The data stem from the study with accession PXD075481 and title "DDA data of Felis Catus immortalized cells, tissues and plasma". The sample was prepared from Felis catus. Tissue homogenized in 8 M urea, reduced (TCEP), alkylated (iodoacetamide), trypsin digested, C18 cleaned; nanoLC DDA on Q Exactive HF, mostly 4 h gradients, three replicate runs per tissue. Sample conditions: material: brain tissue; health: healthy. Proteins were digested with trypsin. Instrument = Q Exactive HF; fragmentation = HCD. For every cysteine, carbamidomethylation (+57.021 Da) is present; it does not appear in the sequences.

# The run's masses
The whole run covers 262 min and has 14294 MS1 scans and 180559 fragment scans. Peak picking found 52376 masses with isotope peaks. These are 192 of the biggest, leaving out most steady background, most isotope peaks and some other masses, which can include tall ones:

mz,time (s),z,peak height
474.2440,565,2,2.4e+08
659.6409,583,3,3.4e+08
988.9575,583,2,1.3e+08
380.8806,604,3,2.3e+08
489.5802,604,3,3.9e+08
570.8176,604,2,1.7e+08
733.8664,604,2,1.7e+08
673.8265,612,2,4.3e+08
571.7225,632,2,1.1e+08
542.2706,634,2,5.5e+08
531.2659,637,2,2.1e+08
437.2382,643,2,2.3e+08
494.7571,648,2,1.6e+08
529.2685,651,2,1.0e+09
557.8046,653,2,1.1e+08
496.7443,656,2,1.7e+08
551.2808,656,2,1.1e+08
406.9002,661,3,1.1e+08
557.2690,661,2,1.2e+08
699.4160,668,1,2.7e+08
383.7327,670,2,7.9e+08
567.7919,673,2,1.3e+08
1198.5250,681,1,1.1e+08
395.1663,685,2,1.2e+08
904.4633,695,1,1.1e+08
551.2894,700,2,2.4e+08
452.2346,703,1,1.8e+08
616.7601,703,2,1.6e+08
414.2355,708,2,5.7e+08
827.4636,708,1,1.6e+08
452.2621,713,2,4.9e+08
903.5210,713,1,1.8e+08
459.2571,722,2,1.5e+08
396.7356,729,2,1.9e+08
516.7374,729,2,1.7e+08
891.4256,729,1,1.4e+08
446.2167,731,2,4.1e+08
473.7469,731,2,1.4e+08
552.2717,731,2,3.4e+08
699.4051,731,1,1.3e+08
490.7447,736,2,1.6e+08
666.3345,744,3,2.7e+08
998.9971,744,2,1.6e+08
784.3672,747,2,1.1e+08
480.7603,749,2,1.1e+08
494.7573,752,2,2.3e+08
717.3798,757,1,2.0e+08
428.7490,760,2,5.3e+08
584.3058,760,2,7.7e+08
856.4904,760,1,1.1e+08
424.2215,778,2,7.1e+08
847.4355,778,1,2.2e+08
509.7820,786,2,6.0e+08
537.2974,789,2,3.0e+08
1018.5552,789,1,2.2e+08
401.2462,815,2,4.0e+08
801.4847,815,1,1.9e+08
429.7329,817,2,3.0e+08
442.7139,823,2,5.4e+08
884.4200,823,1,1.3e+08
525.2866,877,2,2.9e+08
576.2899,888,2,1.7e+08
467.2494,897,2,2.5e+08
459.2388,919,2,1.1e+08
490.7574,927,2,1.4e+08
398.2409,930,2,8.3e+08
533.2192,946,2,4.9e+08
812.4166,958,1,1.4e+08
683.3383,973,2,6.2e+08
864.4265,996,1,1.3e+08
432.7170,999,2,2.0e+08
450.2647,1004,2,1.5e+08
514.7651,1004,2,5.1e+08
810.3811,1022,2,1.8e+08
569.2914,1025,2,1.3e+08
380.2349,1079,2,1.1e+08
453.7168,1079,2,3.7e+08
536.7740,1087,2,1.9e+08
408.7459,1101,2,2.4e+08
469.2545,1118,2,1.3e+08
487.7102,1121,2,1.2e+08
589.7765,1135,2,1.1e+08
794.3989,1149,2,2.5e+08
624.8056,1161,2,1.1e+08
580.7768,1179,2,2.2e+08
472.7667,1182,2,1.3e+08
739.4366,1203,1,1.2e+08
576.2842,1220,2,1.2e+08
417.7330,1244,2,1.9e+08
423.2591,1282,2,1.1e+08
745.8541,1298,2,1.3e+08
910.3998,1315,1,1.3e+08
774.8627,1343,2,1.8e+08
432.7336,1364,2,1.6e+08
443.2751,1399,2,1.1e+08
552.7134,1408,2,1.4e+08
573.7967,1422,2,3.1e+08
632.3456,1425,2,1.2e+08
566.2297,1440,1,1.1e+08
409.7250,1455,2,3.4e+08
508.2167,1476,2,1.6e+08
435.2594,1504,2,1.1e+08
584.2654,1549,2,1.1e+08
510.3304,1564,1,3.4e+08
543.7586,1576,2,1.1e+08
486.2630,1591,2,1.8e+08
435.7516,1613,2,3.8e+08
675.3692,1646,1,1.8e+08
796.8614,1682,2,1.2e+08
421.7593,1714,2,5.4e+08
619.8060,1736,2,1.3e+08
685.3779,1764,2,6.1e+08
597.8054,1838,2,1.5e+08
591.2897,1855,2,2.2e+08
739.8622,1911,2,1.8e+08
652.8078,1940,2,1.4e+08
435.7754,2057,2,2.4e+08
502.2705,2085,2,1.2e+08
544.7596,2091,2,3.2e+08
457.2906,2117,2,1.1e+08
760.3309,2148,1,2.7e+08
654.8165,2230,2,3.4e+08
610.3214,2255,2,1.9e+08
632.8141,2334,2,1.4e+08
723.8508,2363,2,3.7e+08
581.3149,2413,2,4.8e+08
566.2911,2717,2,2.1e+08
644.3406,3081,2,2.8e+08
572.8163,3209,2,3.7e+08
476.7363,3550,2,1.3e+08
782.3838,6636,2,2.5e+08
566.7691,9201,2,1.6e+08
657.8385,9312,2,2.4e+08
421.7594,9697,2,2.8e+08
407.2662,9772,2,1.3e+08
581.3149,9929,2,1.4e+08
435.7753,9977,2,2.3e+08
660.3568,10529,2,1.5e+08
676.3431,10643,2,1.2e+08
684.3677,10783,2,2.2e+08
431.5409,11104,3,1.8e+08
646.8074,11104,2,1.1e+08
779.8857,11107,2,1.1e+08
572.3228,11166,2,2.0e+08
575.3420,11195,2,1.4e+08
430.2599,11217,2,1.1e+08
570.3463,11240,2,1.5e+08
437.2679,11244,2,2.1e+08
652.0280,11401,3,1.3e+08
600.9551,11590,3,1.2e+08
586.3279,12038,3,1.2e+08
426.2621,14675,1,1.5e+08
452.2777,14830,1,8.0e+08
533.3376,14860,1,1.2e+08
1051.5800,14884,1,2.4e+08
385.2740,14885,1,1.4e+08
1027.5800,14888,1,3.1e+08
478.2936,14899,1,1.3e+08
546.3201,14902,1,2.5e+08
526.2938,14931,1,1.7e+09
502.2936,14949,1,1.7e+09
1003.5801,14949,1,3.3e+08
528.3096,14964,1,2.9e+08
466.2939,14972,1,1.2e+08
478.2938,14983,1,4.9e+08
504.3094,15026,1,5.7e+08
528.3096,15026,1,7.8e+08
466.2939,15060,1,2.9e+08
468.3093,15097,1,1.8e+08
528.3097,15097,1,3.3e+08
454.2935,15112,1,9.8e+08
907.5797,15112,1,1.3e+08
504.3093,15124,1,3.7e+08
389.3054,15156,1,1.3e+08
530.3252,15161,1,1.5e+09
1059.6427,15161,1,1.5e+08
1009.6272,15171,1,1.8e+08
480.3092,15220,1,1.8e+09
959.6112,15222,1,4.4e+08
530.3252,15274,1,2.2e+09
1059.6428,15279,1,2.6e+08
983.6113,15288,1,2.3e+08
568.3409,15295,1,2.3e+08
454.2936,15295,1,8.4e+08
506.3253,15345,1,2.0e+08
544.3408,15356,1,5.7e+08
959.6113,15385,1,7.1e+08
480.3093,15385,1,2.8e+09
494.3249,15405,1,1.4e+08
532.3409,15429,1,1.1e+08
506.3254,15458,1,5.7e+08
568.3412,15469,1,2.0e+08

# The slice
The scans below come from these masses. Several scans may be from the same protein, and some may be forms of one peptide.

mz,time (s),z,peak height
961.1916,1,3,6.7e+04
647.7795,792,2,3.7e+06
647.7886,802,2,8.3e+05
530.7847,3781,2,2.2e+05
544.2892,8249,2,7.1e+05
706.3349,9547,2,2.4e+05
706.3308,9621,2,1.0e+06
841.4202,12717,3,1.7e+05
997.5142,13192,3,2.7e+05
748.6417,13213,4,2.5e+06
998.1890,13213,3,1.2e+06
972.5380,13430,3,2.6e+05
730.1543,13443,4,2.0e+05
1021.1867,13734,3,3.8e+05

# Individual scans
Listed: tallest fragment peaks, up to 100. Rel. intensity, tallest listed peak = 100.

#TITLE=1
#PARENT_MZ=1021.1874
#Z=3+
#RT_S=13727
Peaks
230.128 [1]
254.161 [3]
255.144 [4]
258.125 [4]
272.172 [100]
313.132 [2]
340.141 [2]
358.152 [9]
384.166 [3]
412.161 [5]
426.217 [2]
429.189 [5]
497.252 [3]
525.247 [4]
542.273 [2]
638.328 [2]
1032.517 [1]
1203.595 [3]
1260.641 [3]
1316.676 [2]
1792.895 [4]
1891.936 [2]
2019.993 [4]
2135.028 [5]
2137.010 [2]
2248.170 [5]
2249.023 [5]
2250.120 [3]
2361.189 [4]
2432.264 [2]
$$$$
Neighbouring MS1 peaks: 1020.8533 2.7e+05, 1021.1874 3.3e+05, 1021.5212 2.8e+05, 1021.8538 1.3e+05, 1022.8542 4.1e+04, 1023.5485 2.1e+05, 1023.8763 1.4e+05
Ranking:
1. GNWALLDQVAALTWVRDNIEFFGGDPR selected as M+1 [tentative, 60%]
Marked peaks:
- y2, 272.172
- y18++, 1032.517
- y21++, 1203.595
- y23++, 1316.676
- b3, 358.152
- b4, 429.189
- b5, 542.273
- y2-H2O, 254.161
- y2-NH3, 255.144
- b3-H2O, 340.141
- b4-NH3, 412.161
- b5-NH3, 525.247
- b6-NH3, 638.328
- b20-H2O, 2248.170
- internal-WA-CO, 230.128
- internal-WA, 258.125

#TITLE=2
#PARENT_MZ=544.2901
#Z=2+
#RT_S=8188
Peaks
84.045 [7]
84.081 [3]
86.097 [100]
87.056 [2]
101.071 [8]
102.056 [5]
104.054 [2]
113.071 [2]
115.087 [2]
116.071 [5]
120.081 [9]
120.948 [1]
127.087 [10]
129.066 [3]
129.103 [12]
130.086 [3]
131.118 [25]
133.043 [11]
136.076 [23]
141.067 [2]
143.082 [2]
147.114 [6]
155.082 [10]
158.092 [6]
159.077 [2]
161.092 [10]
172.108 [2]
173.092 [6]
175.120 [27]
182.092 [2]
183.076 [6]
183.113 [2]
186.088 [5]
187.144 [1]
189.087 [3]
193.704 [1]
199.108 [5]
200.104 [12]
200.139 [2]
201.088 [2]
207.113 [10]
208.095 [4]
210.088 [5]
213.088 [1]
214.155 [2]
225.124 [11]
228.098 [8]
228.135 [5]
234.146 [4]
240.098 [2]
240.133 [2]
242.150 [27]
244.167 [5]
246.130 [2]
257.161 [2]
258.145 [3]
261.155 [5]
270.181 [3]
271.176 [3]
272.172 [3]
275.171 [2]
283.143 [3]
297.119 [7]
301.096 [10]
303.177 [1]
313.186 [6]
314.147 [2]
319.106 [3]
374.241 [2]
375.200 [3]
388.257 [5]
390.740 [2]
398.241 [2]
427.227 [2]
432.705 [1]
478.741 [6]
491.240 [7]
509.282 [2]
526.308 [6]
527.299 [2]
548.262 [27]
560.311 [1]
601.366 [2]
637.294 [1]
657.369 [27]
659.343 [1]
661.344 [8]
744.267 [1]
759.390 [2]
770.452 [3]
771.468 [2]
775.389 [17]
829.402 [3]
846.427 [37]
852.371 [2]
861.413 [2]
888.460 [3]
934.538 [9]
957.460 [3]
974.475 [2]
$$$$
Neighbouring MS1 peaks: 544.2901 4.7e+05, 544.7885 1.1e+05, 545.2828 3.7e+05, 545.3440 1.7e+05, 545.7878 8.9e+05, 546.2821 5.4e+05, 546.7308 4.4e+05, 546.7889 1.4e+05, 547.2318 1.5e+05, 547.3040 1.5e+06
Ranking:
1. IQANLGGCVR [firm, 99%]
Marked peaks:
- y1, 175.120
- y4, 491.240
- y5, 548.262
- y6, 661.344
- y7, 775.389
- y8, 846.427
- y9, 974.475
- b2, 242.150
- b3, 313.186
- b4, 427.227
- y1-NH3, 158.092
- y2-NH3, 257.161
- y8-NH3, 829.402
- y9-NH3, 957.460
- b2-NH3, 225.124
- a2, 214.155
- internal-QA-CO, 172.108
- internal-AN, 186.088
- internal-QA, 200.104
- internal-NL-CO, 200.139
- internal-NL, 228.135
- internal-QAN, 314.147
- Imm-Q-NH3, 84.045
- Imm-L/I, 86.097
- Imm-N, 87.056
- Imm-Q, 101.071
- Imm-C(cam), 133.043

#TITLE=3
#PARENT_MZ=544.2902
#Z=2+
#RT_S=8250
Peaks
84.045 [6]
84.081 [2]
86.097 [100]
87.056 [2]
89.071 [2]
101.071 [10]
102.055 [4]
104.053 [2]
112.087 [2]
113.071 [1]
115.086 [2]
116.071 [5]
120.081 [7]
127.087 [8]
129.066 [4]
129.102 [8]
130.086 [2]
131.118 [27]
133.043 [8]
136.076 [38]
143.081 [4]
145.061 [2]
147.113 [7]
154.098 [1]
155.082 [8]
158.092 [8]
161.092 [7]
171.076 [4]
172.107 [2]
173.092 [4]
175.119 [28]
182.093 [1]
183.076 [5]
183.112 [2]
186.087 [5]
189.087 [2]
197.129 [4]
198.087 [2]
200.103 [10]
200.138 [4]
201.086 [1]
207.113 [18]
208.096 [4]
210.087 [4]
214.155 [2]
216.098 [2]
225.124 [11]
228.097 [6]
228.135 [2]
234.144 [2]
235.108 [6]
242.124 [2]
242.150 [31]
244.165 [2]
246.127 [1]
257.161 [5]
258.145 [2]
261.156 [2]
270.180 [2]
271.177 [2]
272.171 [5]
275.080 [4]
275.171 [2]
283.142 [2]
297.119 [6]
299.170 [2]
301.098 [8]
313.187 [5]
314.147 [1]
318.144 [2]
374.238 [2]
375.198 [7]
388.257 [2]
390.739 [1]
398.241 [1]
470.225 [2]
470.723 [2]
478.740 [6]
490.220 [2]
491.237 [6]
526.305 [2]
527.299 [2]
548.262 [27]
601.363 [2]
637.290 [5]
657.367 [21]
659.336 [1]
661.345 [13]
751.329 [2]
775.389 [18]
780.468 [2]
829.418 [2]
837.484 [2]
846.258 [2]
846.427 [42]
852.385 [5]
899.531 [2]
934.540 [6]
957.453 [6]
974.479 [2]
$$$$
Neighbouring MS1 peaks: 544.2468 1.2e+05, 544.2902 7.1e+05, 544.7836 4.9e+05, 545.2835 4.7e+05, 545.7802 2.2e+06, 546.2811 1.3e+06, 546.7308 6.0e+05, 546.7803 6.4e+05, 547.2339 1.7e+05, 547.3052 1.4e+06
The same precursor as scan 2. Recurring here: scan 2's b3, y1, y4, y5, y6, y7, y8 and y9.
Ranking:
1. IQANLGGCVR [firm, 99%]
Marked peaks:
- y1, 175.119
- y4, 491.237
- y5, 548.262
- y6, 661.345
- y7, 775.389
- y8, 846.427
- y9, 974.479
- b2, 242.150
- b3, 313.187
- y1-NH3, 158.092
- y2-NH3, 257.161
- y9-NH3, 957.453
- b2-NH3, 225.124
- a2, 214.155
- internal-QA-CO, 172.107
- internal-AN, 186.087
- internal-QA, 200.103
- internal-NL-CO, 200.138
- internal-NL, 228.135
- internal-GGC, 275.080
- internal-ANL, 299.170
- internal-QAN, 314.147
- Imm-Q-NH3, 84.045
- Imm-L/I, 86.097
- Imm-N, 87.056
- Imm-Q, 101.071
- Imm-R-NH3, 112.087
- Imm-C(cam), 133.043

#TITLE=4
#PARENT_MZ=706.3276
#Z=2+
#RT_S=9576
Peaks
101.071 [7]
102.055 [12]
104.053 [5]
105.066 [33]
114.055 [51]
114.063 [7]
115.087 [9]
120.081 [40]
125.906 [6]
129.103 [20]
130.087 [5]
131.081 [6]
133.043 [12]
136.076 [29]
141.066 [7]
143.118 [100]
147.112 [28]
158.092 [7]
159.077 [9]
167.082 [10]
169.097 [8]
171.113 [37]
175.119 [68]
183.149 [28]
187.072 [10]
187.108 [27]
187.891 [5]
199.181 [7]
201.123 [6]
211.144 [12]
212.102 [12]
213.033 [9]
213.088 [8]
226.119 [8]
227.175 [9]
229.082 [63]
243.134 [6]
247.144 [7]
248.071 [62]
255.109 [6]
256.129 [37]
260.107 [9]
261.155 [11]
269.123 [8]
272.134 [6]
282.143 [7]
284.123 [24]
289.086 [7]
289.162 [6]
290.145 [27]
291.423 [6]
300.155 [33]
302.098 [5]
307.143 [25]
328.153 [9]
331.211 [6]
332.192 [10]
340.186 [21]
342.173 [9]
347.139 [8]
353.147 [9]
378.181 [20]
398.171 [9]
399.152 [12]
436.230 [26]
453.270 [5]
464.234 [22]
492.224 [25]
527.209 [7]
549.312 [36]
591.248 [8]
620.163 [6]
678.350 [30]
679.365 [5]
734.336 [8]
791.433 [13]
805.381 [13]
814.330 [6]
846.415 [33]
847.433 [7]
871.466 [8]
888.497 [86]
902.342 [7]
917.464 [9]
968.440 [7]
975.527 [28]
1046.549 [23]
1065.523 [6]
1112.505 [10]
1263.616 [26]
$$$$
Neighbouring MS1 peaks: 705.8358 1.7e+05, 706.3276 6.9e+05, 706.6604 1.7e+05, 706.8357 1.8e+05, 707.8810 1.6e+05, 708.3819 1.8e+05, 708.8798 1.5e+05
Ranking:
1. GIEGSYAELCANK [firm, 99%]
Marked peaks:
- y1, 147.112
- y2, 261.155
- y3, 332.192
- y4, 492.224
- y7, 805.381
- y8, 968.440
- y10, 1112.505
- b2, 171.113
- b3, 300.155
- y1-H2O, 129.103
- y1-NH3, 130.087
- b3-H2O, 282.143
- a2, 143.118
- Imm-E, 102.055
- Imm-C(cam), 133.043
- Imm-Y, 136.076

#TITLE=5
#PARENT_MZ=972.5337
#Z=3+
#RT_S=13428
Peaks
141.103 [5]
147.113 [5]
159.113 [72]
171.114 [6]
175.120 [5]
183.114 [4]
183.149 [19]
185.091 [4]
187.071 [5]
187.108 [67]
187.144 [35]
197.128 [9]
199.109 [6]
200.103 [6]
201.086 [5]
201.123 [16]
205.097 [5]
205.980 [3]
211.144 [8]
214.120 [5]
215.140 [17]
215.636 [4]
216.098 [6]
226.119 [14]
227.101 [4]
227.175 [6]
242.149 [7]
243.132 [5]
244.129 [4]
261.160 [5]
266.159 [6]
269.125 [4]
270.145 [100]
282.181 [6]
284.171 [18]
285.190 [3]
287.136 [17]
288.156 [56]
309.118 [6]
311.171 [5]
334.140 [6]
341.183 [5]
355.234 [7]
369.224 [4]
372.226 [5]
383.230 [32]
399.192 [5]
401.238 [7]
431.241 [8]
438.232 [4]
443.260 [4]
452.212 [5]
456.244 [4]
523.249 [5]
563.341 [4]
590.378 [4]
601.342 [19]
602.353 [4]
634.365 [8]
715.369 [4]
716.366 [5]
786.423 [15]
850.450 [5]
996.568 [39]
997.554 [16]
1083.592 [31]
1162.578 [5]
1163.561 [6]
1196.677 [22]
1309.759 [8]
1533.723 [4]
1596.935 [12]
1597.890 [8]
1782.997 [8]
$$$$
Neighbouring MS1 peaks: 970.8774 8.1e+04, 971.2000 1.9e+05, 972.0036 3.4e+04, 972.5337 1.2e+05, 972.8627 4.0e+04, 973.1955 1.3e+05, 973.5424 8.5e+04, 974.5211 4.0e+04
Ranking:
1. SVTIFGESAGAISVSSLILSPIANGLFHK [firm, 99%]
Marked peaks:
- y1, 147.113
- y2, 284.171
- y3, 431.241
- y5, 601.342
- y7, 786.423
- y9, 996.568
- y10, 1083.592
- y11, 1196.677
- y12, 1309.759
- y17, 1782.997
- b2, 187.108
- b3, 288.156
- b4, 401.238
- y2-H2O, 266.159
- b3-H2O, 270.145
- b4-H2O, 383.230
- b7-H2O, 716.366
- a2, 159.113
- internal-GL, 171.114
- internal-VT-H2O, 183.114
- internal-PI-CO, 183.149
- internal-SP, 185.091
- internal-GE, 187.071
- internal-TI-CO, 187.144
- internal-TI-H2O, 197.128
- internal-AGA, 200.103
- internal-VT, 201.123
- internal-FG, 205.097
- internal-PI, 211.144
- internal-TI, 215.140
- internal-SAG, 216.098
- internal-LI, 227.175
- internal-GAI, 242.149
- internal-IF, 261.160
- internal-PIA, 282.181
- internal-SAGA, 287.136
- internal-FGE, 334.140

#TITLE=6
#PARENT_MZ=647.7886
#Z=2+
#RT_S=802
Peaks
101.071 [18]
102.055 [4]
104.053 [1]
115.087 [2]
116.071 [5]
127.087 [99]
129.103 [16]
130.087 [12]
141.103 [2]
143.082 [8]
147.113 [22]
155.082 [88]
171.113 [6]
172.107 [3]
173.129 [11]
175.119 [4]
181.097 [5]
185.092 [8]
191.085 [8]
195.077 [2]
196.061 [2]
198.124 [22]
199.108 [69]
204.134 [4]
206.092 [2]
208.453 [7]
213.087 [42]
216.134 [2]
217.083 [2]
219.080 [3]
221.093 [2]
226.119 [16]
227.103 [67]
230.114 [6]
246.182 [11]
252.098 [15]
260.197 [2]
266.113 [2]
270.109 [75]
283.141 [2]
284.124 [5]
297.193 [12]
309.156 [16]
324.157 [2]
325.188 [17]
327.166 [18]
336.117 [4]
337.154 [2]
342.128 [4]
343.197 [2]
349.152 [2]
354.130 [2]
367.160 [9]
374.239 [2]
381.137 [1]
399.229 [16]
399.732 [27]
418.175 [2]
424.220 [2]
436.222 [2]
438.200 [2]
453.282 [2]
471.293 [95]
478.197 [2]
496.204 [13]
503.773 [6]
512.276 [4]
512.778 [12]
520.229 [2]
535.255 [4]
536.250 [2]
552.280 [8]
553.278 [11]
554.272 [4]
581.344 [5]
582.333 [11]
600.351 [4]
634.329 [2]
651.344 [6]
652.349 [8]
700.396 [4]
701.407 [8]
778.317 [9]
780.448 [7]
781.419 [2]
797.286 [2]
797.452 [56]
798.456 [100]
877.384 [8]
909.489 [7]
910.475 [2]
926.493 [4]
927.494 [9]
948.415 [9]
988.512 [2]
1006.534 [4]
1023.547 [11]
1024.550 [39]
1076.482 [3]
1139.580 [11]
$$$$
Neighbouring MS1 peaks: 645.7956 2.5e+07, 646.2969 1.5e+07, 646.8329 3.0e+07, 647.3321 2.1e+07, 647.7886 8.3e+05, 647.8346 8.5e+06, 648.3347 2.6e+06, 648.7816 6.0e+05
Ranking:
1. SMQAVEECGQR [good, 90%]
Marked peaks:
- y1, 175.119
- y4, 520.229
- y6, 778.317
- y7, 877.384
- y8, 948.415
- y9, 1076.482
- b2, 219.080
- b4, 418.175
- a2, 191.085
- Imm-Q, 101.071
- Imm-E, 102.055
- Imm-M, 104.053
Likely interfering peptide: GPDPEPTQPGAVK (2+), giving y1 147.113, b2 155.082, y2 246.182, b3 270.109, b4 367.160, y4 374.239, y5 471.293, b5 496.204, y7 700.396, y8 797.452, y9 926.493, y10 1023.547

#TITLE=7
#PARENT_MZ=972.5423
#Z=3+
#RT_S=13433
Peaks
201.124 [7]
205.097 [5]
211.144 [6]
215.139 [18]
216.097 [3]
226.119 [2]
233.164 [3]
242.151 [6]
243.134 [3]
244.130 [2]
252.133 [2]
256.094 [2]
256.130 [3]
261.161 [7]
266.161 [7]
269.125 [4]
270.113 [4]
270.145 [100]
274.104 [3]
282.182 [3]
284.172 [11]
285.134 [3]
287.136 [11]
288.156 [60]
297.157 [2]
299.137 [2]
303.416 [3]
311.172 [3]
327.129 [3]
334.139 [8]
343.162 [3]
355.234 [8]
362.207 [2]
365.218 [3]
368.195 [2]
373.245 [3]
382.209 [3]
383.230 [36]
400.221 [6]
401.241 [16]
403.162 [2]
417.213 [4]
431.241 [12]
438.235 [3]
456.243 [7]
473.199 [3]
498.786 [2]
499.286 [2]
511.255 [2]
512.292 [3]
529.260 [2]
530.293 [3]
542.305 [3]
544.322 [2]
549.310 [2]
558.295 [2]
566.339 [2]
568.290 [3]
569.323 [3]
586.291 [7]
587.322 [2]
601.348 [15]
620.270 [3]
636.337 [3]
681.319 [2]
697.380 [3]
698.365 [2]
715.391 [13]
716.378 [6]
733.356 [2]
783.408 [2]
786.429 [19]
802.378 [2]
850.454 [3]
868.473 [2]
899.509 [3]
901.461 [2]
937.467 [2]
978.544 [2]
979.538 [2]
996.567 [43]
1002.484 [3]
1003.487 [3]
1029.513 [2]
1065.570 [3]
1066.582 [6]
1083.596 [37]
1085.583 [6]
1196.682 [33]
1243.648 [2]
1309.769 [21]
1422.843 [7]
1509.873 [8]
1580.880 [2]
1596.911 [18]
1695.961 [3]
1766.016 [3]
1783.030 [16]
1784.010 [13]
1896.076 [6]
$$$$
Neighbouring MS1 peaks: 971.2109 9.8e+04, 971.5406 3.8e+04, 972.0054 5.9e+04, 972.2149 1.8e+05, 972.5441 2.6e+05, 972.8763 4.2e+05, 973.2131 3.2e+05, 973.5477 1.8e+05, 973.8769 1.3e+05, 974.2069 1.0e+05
The same precursor as scan 5 and at about the same time. Recurring here: that scan's y3, y5, y7, y9, y10, y11, y12 and y17.
Ranking:
1. SVTIFGESAGAISVSSLILSPIANGLFHK [firm, 99%]
Marked peaks:
- y2, 284.172
- y3, 431.241
- y4, 544.322
- y5, 601.348
- y6, 715.391
- y7, 786.429
- y8, 899.509
- y9, 996.567
- y9++, 498.786
- y10, 1083.596
- y10++, 542.305
- y11, 1196.682
- y12, 1309.769
- y13, 1422.843
- y14, 1509.873
- y15, 1596.911
- y16, 1695.961
- y17, 1783.030
- y18, 1896.076
- b3, 288.156
- b4, 401.241
- y2-H2O, 266.161
- y6-NH3, 698.365
- y9-NH3, 979.538
- y10-NH3, 1066.582
- b3-H2O, 270.145
- b4-H2O, 383.230
- b5-H2O, 530.293
- b6-H2O, 587.322
- b11-H2O, 1002.484
- a4, 373.245
- internal-VT, 201.124
- internal-FG, 205.097
- internal-PI, 211.144
- internal-TI, 215.139
- internal-SAG, 216.097
- internal-IF-CO, 233.164
- internal-GAI, 242.151
- internal-GES-H2O, 256.094
- internal-IF, 261.161
- internal-GES, 274.104
- internal-PIA, 282.182
- internal-FH, 285.134
- internal-SAGA, 287.136
- internal-FGE, 334.139
- internal-TIF, 362.207
- y9++ isotope, 499.286
- b11-H2O isotope, 1003.487

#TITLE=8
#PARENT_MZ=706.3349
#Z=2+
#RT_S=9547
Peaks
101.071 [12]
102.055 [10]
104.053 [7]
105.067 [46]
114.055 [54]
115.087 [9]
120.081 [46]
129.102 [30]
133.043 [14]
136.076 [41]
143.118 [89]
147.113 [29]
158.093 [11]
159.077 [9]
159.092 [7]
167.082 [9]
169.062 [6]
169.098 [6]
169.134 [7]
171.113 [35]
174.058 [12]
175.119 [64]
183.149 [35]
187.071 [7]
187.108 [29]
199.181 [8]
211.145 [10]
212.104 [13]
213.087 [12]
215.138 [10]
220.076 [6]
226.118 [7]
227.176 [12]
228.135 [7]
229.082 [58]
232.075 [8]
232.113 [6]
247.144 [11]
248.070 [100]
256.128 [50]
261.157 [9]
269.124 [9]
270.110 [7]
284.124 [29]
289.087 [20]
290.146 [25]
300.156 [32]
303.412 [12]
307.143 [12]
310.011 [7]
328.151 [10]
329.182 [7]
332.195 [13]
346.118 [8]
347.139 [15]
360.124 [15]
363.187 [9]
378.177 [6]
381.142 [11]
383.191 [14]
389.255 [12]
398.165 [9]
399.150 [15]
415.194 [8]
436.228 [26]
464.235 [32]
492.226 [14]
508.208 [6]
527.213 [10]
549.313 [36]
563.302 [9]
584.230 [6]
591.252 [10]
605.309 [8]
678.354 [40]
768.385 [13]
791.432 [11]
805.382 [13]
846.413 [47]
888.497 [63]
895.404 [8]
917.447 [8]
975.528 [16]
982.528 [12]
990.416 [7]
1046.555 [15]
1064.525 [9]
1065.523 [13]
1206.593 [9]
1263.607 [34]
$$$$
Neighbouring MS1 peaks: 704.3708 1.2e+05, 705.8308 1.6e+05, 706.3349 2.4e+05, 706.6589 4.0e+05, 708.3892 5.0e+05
The same precursor as scan 4 and at about the same time. Shared peaks include that scan's b2, b3, y1, y2, y3, y4 and y7.
Ranking:
1. GIEGSYAELCANK [firm, 99%]
Marked peaks:
- y1, 147.113
- y2, 261.157
- y3, 332.195
- y4, 492.226
- y5, 605.309
- y7, 805.382
- b2, 171.113
- b3, 300.156
- y1-H2O, 129.102
- a2, 143.118
- Imm-E, 102.055
- Imm-C(cam), 133.043
- Imm-Y, 136.076

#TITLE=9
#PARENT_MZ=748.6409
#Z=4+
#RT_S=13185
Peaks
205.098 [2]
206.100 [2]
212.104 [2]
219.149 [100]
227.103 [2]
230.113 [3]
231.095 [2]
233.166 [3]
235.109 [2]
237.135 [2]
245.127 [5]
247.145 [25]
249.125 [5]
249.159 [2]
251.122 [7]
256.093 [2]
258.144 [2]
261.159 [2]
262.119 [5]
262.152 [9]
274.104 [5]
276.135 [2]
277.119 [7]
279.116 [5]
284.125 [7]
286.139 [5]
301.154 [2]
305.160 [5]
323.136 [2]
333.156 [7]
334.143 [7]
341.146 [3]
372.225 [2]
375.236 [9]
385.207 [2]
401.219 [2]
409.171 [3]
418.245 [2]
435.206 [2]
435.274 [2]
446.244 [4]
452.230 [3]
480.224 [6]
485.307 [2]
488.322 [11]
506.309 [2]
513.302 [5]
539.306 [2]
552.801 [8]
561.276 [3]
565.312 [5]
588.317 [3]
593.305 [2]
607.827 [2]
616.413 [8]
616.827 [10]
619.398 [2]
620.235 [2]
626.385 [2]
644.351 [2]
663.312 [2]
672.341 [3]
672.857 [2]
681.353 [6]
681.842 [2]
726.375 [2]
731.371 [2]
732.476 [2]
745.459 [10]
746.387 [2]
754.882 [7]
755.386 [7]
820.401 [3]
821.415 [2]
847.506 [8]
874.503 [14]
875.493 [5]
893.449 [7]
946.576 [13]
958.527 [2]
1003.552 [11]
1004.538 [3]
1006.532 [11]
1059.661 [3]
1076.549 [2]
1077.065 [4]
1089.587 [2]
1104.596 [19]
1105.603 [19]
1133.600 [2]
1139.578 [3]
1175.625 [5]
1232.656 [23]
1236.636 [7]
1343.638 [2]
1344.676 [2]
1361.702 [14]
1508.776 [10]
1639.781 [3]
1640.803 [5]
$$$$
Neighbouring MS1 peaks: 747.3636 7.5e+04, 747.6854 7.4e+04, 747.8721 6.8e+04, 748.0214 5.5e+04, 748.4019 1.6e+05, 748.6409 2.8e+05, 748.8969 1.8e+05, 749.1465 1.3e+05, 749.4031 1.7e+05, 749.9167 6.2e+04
Ranking:
1. FVFGGAFLKGDIVMFEGATEEEKLLSR selected as M+1 [firm, 99%]
Marked peaks:
- y2, 262.152
- y3, 375.236
- y4, 488.322
- y5, 616.413
- y6, 745.459
- y6+++, 249.159
- y7, 874.503
- y8, 1003.552
- y9, 1104.596
- y9++, 552.801
- y10, 1175.625
- y10++, 588.317
- y11, 1232.656
- y11++, 616.827
- y12, 1361.702
- y12++, 681.353
- y13, 1508.776
- y13++, 754.882
- y14, 1639.781
- y14++, 820.401
- y19++, 1076.549
- b2, 247.145
- b7, 726.375
- b11, 1139.578
- y2-NH3, 245.127
- y11-H2O++, 607.827
- y12-NH3, 1344.676
- y12-H2O++, 672.341
- b6-H2O, 561.276
- b10-H2O, 1006.532
- a2, 219.149
- internal-FG, 205.098
- internal-GAT-H2O, 212.104
- internal-GAT, 230.113
- internal-FL-CO, 233.166
- internal-FE-CO, 249.125
- internal-MF-CO, 251.122
- internal-EK, 258.144
- internal-FL, 261.159
- internal-FGG, 262.119
- internal-GAF, 276.135
- internal-FE, 277.119
- internal-MF, 279.116
- internal-GDI, 286.139
- internal-KGD, 301.154
- internal-FGGA, 333.156
- internal-FEG, 334.143
- internal-GDIV, 385.207
- y13++ isotope, 755.386
- y9 isotope, 1105.603

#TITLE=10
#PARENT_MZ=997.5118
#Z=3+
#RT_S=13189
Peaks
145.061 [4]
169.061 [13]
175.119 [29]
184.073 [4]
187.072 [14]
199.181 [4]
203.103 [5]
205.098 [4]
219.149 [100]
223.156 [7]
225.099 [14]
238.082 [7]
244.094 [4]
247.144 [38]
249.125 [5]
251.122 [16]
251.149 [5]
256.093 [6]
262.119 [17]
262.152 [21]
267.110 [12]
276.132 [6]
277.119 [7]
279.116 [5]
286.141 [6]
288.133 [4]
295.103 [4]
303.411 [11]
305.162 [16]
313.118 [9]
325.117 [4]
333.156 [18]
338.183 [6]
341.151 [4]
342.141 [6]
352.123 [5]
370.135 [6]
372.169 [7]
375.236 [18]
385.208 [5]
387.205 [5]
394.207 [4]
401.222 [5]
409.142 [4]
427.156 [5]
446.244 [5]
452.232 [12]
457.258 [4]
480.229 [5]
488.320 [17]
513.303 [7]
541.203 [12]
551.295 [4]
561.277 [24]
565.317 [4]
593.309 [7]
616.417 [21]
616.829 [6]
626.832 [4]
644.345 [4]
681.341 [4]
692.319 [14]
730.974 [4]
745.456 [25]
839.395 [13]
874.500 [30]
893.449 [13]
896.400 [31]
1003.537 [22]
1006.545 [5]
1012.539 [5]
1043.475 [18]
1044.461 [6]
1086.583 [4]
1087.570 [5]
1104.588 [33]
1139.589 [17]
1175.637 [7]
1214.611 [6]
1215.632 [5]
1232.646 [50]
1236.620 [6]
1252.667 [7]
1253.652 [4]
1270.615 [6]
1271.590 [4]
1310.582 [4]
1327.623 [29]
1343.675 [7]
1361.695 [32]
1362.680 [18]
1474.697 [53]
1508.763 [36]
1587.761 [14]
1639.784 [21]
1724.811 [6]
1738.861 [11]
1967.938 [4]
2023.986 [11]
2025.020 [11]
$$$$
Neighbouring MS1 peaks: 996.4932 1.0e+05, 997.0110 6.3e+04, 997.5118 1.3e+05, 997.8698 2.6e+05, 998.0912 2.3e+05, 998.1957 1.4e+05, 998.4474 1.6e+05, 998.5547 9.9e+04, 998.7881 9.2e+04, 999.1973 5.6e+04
Ranking:
1. FVFGGAFLKGDIVMFEGATEEEKLLSR [firm, 99%]
Marked peaks:
- y1, 175.119
- y2, 262.152
- y3, 375.236
- y4, 488.320
- y5, 616.417
- y6, 745.456
- y7, 874.500
- y8, 1003.537
- y9, 1104.588
- y10, 1175.637
- y11, 1232.646
- y11++, 616.829
- y12, 1361.695
- y12++, 681.341
- y13, 1508.763
- y14, 1639.784
- y15, 1738.861
- y18, 2023.986
- b2, 247.144
- b3, 394.207
- b11, 1139.589
- b12, 1252.667
- b12++, 626.832
- y9-H2O, 1086.583
- y9-NH3, 1087.570
- y11-NH3, 1215.632
- y12-H2O, 1343.675
- b6-H2O, 561.277
- b10-H2O, 1006.545
- a2, 219.149
- internal-EG-H2O, 169.061
- internal-EG, 187.072
- internal-FG, 205.098
- internal-FE-CO, 249.125
- internal-MF-CO, 251.122
- internal-FGG, 262.119
- internal-GAF, 276.132
- internal-FE, 277.119
- internal-MF, 279.116
- internal-GDI, 286.141
- internal-FGGA, 333.156
- internal-GDIV, 385.208

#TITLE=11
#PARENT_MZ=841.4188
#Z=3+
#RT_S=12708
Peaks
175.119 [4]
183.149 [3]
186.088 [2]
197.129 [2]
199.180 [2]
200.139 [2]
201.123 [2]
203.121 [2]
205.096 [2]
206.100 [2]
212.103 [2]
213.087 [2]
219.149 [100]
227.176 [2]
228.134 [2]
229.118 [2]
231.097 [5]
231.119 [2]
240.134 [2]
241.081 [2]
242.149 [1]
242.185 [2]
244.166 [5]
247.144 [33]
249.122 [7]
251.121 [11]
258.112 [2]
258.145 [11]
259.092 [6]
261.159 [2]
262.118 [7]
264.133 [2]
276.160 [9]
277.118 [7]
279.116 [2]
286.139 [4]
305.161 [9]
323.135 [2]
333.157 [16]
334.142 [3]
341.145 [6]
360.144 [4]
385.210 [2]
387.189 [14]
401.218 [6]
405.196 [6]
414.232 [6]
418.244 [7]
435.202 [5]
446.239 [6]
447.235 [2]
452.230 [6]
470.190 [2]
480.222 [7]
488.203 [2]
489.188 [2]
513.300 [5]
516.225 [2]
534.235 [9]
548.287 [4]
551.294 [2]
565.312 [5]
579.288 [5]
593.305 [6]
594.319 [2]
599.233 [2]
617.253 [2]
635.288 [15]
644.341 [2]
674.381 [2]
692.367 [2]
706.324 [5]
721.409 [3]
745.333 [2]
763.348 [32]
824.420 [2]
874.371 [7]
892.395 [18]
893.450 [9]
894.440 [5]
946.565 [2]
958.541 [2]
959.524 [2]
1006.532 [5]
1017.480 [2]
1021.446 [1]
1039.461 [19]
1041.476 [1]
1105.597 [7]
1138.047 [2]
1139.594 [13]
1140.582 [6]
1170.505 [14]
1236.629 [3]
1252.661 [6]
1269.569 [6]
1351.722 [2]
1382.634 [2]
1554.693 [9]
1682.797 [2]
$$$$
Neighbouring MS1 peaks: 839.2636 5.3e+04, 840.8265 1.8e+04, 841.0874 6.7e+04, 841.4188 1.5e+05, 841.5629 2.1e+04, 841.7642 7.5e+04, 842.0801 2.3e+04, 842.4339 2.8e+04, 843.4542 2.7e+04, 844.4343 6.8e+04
Ranking:
1. FVFGGAFLKGDIVMFEGATEEEK selected as M+1 [firm, 99%]
Marked peaks:
- y2, 276.160
- y3, 405.196
- y4, 534.235
- y5, 635.288
- y6, 706.324
- y7, 763.348
- y8, 892.395
- y9, 1039.461
- y10, 1170.505
- y11, 1269.569
- y12, 1382.634
- y14, 1554.693
- y15, 1682.797
- y21++, 1138.047
- b2, 247.144
- b6, 579.288
- b11, 1139.594
- b12, 1252.661
- b13, 1351.722
- y2-H2O, 258.145
- y3-H2O, 387.189
- y4-H2O, 516.225
- y7-H2O, 745.333
- y8-H2O, 874.371
- y9-H2O, 1021.446
- b10-H2O, 1006.532
- a2, 219.149
- a6, 551.294
- internal-GGA, 186.088
- internal-DI-CO, 201.123
- internal-FG, 205.096
- internal-TE-H2O, 213.087
- internal-DI, 229.118
- internal-TE, 231.097
- internal-EE-H2O, 241.081
- internal-LK, 242.185
- internal-FE-CO, 249.122
- internal-MF-CO, 251.121
- internal-EE, 259.092
- internal-FL, 261.159
- internal-FGG, 262.118
- internal-FE, 277.118
- internal-MF, 279.116
- internal-GDI, 286.139
- internal-FGGA, 333.157
- internal-FEG, 334.142
- internal-GDIV, 385.210
- internal-LKGD, 414.232

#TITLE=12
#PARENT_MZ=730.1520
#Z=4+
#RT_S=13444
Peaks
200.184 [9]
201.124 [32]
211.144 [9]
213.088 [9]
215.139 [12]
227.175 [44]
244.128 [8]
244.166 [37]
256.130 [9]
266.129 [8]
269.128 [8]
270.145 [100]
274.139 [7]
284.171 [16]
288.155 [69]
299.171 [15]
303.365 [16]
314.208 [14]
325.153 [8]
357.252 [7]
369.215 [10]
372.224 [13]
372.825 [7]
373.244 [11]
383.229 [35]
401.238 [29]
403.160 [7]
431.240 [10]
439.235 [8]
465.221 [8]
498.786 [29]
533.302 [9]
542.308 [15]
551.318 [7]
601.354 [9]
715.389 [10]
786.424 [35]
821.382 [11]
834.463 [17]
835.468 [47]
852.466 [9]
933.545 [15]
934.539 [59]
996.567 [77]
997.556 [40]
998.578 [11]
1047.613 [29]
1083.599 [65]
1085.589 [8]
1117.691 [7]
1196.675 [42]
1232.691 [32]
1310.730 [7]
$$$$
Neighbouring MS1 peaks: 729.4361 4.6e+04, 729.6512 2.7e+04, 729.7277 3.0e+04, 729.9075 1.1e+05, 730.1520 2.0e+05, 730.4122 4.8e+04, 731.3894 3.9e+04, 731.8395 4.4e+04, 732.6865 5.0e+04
Ranking:
1. SVTIFGESAGAISVSSLILSPIANGLFHK selected as M+2 [good, 90%]
Marked peaks:
- y2, 284.171
- y3, 431.240
- y5, 601.354
- y5+++, 201.124
- y6, 715.389
- y7, 786.424
- y9, 996.567
- y9++, 498.786
- y10, 1083.599
- y10++, 542.308
- y11, 1196.675
- b3, 288.155
- b4, 401.238
- y10-H2O++, 533.302
- b3-H2O, 270.145
- b4-H2O, 383.229
- a4, 373.244
- internal-PI, 211.144
- internal-TI, 215.139
- internal-LI, 227.175
- internal-SVS-H2O, 256.130
- internal-SVS, 274.139
- internal-IAN, 299.171
- internal-VTI, 314.208
- internal-SPIA, 369.215

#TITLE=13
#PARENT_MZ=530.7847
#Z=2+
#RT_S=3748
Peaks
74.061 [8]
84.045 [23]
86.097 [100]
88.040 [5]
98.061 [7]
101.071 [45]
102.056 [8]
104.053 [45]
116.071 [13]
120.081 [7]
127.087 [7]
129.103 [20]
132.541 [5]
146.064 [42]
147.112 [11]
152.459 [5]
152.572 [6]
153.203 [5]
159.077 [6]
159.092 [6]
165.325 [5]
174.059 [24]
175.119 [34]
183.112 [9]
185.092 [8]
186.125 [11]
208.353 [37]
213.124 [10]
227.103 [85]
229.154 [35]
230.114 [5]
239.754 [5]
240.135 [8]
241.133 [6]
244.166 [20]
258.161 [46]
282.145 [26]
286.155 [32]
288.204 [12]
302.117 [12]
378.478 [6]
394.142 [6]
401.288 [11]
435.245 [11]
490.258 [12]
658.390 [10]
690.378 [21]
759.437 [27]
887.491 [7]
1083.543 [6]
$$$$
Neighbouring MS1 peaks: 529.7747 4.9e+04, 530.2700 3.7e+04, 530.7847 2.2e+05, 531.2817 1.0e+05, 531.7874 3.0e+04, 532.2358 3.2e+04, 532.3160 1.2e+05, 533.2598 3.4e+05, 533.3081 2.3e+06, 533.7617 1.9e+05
Ranking:
1. [+42.0106]-MQTQEILR [firm, 99%]
Marked peaks:
- y1, 175.119
- y2, 288.204
- y3, 401.288
- y5, 658.390
- y6, 759.437
- y7, 887.491
- b1, 174.059
- b2, 302.117
- y7-H2O++, 435.245
- a1, 146.064
- Imm-T, 74.061
- Imm-E-H2O, 84.045
- Imm-L/I, 86.097
- Imm-Q, 101.071
- Imm-E, 102.056
- Imm-M, 104.053

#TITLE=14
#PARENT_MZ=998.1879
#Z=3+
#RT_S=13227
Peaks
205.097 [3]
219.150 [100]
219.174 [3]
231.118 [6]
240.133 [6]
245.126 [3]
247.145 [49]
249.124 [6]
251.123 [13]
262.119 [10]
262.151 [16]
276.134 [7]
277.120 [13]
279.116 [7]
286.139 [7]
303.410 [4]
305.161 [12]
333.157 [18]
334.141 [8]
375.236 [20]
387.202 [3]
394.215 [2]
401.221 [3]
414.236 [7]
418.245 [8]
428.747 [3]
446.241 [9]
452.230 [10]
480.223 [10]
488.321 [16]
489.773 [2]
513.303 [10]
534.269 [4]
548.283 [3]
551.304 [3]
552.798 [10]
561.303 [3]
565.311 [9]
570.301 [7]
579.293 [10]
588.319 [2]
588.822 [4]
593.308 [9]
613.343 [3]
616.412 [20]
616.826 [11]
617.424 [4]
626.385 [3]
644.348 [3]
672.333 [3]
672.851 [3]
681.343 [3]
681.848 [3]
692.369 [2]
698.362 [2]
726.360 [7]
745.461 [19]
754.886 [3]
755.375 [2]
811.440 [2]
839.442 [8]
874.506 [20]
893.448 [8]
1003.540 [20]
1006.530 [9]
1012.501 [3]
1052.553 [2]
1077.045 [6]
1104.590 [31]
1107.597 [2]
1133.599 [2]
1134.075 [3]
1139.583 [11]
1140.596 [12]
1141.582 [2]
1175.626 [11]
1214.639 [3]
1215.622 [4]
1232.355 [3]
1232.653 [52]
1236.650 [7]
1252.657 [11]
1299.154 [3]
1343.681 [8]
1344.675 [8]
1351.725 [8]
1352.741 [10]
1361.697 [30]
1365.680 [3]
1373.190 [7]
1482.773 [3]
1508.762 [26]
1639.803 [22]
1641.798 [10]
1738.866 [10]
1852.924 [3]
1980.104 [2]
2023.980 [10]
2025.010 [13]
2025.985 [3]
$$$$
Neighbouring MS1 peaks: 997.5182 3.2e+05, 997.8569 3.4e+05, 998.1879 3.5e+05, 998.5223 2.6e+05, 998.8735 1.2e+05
Ranking:
1. FVFGGAFLKGDIVMFEGATEEEKLLSR selected as M+2 [firm, 99%]
Marked peaks:
- y2, 262.151
- y3, 375.236
- y4, 488.321
- y5, 616.412
- y6, 745.461
- y7, 874.506
- y8, 1003.540
- y9, 1104.590
- y9++, 552.798
- y10, 1175.626
- y10++, 588.319
- y11, 1232.653
- y11++, 616.826
- y12, 1361.697
- y12++, 681.343
- y13, 1508.762
- y13++, 754.886
- y14, 1639.803
- y15, 1738.866
- y18, 2023.980
- y18++, 1012.501
- y24++, 1299.154
- b2, 247.145
- b3, 394.215
- b6, 579.293
- b7, 726.360
- b8, 839.442
- b11, 1139.583
- b11++, 570.301
- b12, 1252.657
- b13, 1351.725
- b14, 1482.773
- y2-NH3, 245.126
- y7-H2O++, 428.747
- y11-H2O, 1214.639
- y11-NH3, 1215.622
- y12-H2O, 1343.681
- y12-NH3, 1344.675
- y12-H2O++, 672.333
- b11-H2O++, 561.303
- a2, 219.150
- a7, 698.362
- internal-FG, 205.097
- internal-VM, 231.118
- internal-FE-CO, 249.124
- internal-MF-CO, 251.123
- internal-FGG, 262.119
- internal-GAF, 276.134
- internal-FE, 277.120
- internal-MF, 279.116
- internal-GDI, 286.139
- internal-FGGA, 333.157
- internal-FEG, 334.141
- internal-LKGD, 414.236
- y10++ isotope, 588.822
- y12++ isotope, 681.848
- b11 isotope, 1140.596

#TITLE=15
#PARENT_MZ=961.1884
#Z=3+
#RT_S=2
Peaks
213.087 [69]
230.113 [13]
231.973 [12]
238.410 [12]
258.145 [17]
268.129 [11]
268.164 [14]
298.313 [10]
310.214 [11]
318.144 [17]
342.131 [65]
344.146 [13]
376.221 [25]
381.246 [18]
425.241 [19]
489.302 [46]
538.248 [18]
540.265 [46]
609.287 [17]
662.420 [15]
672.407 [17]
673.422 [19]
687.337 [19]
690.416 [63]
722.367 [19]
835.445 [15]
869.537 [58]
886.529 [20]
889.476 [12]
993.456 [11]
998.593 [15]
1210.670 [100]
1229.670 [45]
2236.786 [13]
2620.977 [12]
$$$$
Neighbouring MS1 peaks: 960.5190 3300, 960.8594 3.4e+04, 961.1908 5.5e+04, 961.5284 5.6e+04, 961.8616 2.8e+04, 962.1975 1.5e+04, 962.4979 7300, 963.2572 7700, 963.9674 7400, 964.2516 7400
Ranking:
1. KLTFSIPVIDDFFFPDEPVALLTQK selected as M+1 [good, 90%]
Marked peaks:
- y3, 376.221
- y4, 489.302
- y6, 673.422
- y8, 869.537
- y9, 998.593
- y11, 1210.670
- b6, 690.416
- b8, 886.529
- b11, 1229.670
- y2-NH3, 258.145
- b6-H2O, 672.407
- a6, 662.420
- internal-PD, 213.087
- internal-TQ, 230.113
- internal-PVA, 268.164
- internal-IPV, 310.214
- internal-PDE, 342.131
- internal-IDD, 344.146
- internal-PVAL, 381.246
- internal-PVID, 425.241
- internal-PDEPV, 538.248
- internal-PVIDD, 540.265
- internal-PDEPVA, 609.287
- internal-PVIDDF, 687.337

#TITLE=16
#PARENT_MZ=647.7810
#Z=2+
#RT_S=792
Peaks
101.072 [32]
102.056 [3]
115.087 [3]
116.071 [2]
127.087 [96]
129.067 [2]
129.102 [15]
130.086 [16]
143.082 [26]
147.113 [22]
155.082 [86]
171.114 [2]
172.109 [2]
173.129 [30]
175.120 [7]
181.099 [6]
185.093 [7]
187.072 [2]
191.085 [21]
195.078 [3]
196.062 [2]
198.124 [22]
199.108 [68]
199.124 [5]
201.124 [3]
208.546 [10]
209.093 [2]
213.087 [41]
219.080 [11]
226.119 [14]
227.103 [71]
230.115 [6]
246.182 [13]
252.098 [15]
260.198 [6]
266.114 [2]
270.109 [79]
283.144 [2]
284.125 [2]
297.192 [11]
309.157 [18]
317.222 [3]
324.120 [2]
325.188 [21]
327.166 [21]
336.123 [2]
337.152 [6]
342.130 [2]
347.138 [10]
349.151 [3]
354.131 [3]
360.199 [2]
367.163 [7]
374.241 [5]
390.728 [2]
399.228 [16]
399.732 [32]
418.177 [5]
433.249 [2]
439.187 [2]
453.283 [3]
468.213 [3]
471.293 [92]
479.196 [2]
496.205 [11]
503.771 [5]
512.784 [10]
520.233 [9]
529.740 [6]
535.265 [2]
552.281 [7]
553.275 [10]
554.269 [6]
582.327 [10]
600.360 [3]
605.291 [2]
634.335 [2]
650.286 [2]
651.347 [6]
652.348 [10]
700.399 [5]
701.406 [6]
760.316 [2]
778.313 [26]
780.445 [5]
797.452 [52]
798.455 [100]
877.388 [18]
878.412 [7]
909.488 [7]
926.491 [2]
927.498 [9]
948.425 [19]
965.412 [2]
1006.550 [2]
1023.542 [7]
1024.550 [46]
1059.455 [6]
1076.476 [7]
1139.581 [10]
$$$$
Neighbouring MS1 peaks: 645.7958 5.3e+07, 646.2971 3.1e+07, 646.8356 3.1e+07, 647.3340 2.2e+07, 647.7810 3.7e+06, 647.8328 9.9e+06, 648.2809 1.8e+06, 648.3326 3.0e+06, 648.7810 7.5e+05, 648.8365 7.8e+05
The same precursor as scan 6 and at about the same time. Recurring here: scan 6's b2, b4, y1, y4, y6, y7, y8 and y9.
Ranking:
1. SMQAVEECGQR [good, 90%]
Marked peaks:
- y1, 175.120
- y3, 360.199
- y4, 520.233
- y6, 778.313
- y7, 877.388
- y7++, 439.187
- y8, 948.425
- y9, 1076.476
- b2, 219.080
- b3, 347.138
- b4, 418.177
- y6-H2O, 760.316
- y9-NH3, 1059.455
- y9-H2O++, 529.740
- a2, 191.085
- Imm-Q, 101.072
- Imm-E, 102.056
Likely interfering peptide: GPDPEPTQPGAVK (2+), giving y1 147.113, b2 155.082, y2 246.182, b3 270.109, y3 317.222, b4 367.163, y4 374.241, y5 471.293, b5 496.205, y7 700.399, y8 797.452, y9 926.491, y10 1023.542

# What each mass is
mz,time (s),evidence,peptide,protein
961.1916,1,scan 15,KLTFSIPVIDDFFFPDEPVALLTQK selected as M+1,CES5A
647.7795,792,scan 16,SMQAVEECGQR,ACSL6
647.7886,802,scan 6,SMQAVEECGQR,ACSL6
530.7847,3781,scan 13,[+42.0106]-MQTQEILR,ACSL6
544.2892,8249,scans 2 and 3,IQANLGGCVR,ACSL6
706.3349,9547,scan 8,GIEGSYAELCANK,ACSL6
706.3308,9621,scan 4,GIEGSYAELCANK,ACSL6
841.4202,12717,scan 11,FVFGGAFLKGDIVMFEGATEEEK selected as M+1,CES5A
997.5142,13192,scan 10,FVFGGAFLKGDIVMFEGATEEEKLLSR,CES5A
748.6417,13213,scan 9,FVFGGAFLKGDIVMFEGATEEEKLLSR selected as M+1,CES5A
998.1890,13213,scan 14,FVFGGAFLKGDIVMFEGATEEEKLLSR selected as M+2,CES5A
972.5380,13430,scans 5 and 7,SVTIFGESAGAISVSSLILSPIANGLFHK,CES5A
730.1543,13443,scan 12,SVTIFGESAGAISVSSLILSPIANGLFHK selected as M+2,CES5A
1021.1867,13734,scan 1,GNWALLDQVAALTWVRDNIEFFGGDPR selected as M+1 (uncertain),"CES5A, if the peptide is right"

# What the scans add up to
- Scans 2, 3, 4, 6, 8, 13 and 16: 4 peptides of Long-chain-fatty-acid--CoA ligase (ACSL6, A0ABI7Y7L0). These scans cover residues 26-33, 272-282, 445-454 and 641-653 of its 722 residues.
- Scans 5, 7, 9, 10, 11, 12, 14 and 15: 4 peptides of Carboxylesterase 5A (CES5A, Q8I034). These scans cover residues 219-247, 307-331 and 460-486 of its 545 residues. Scan 1 may belong here too.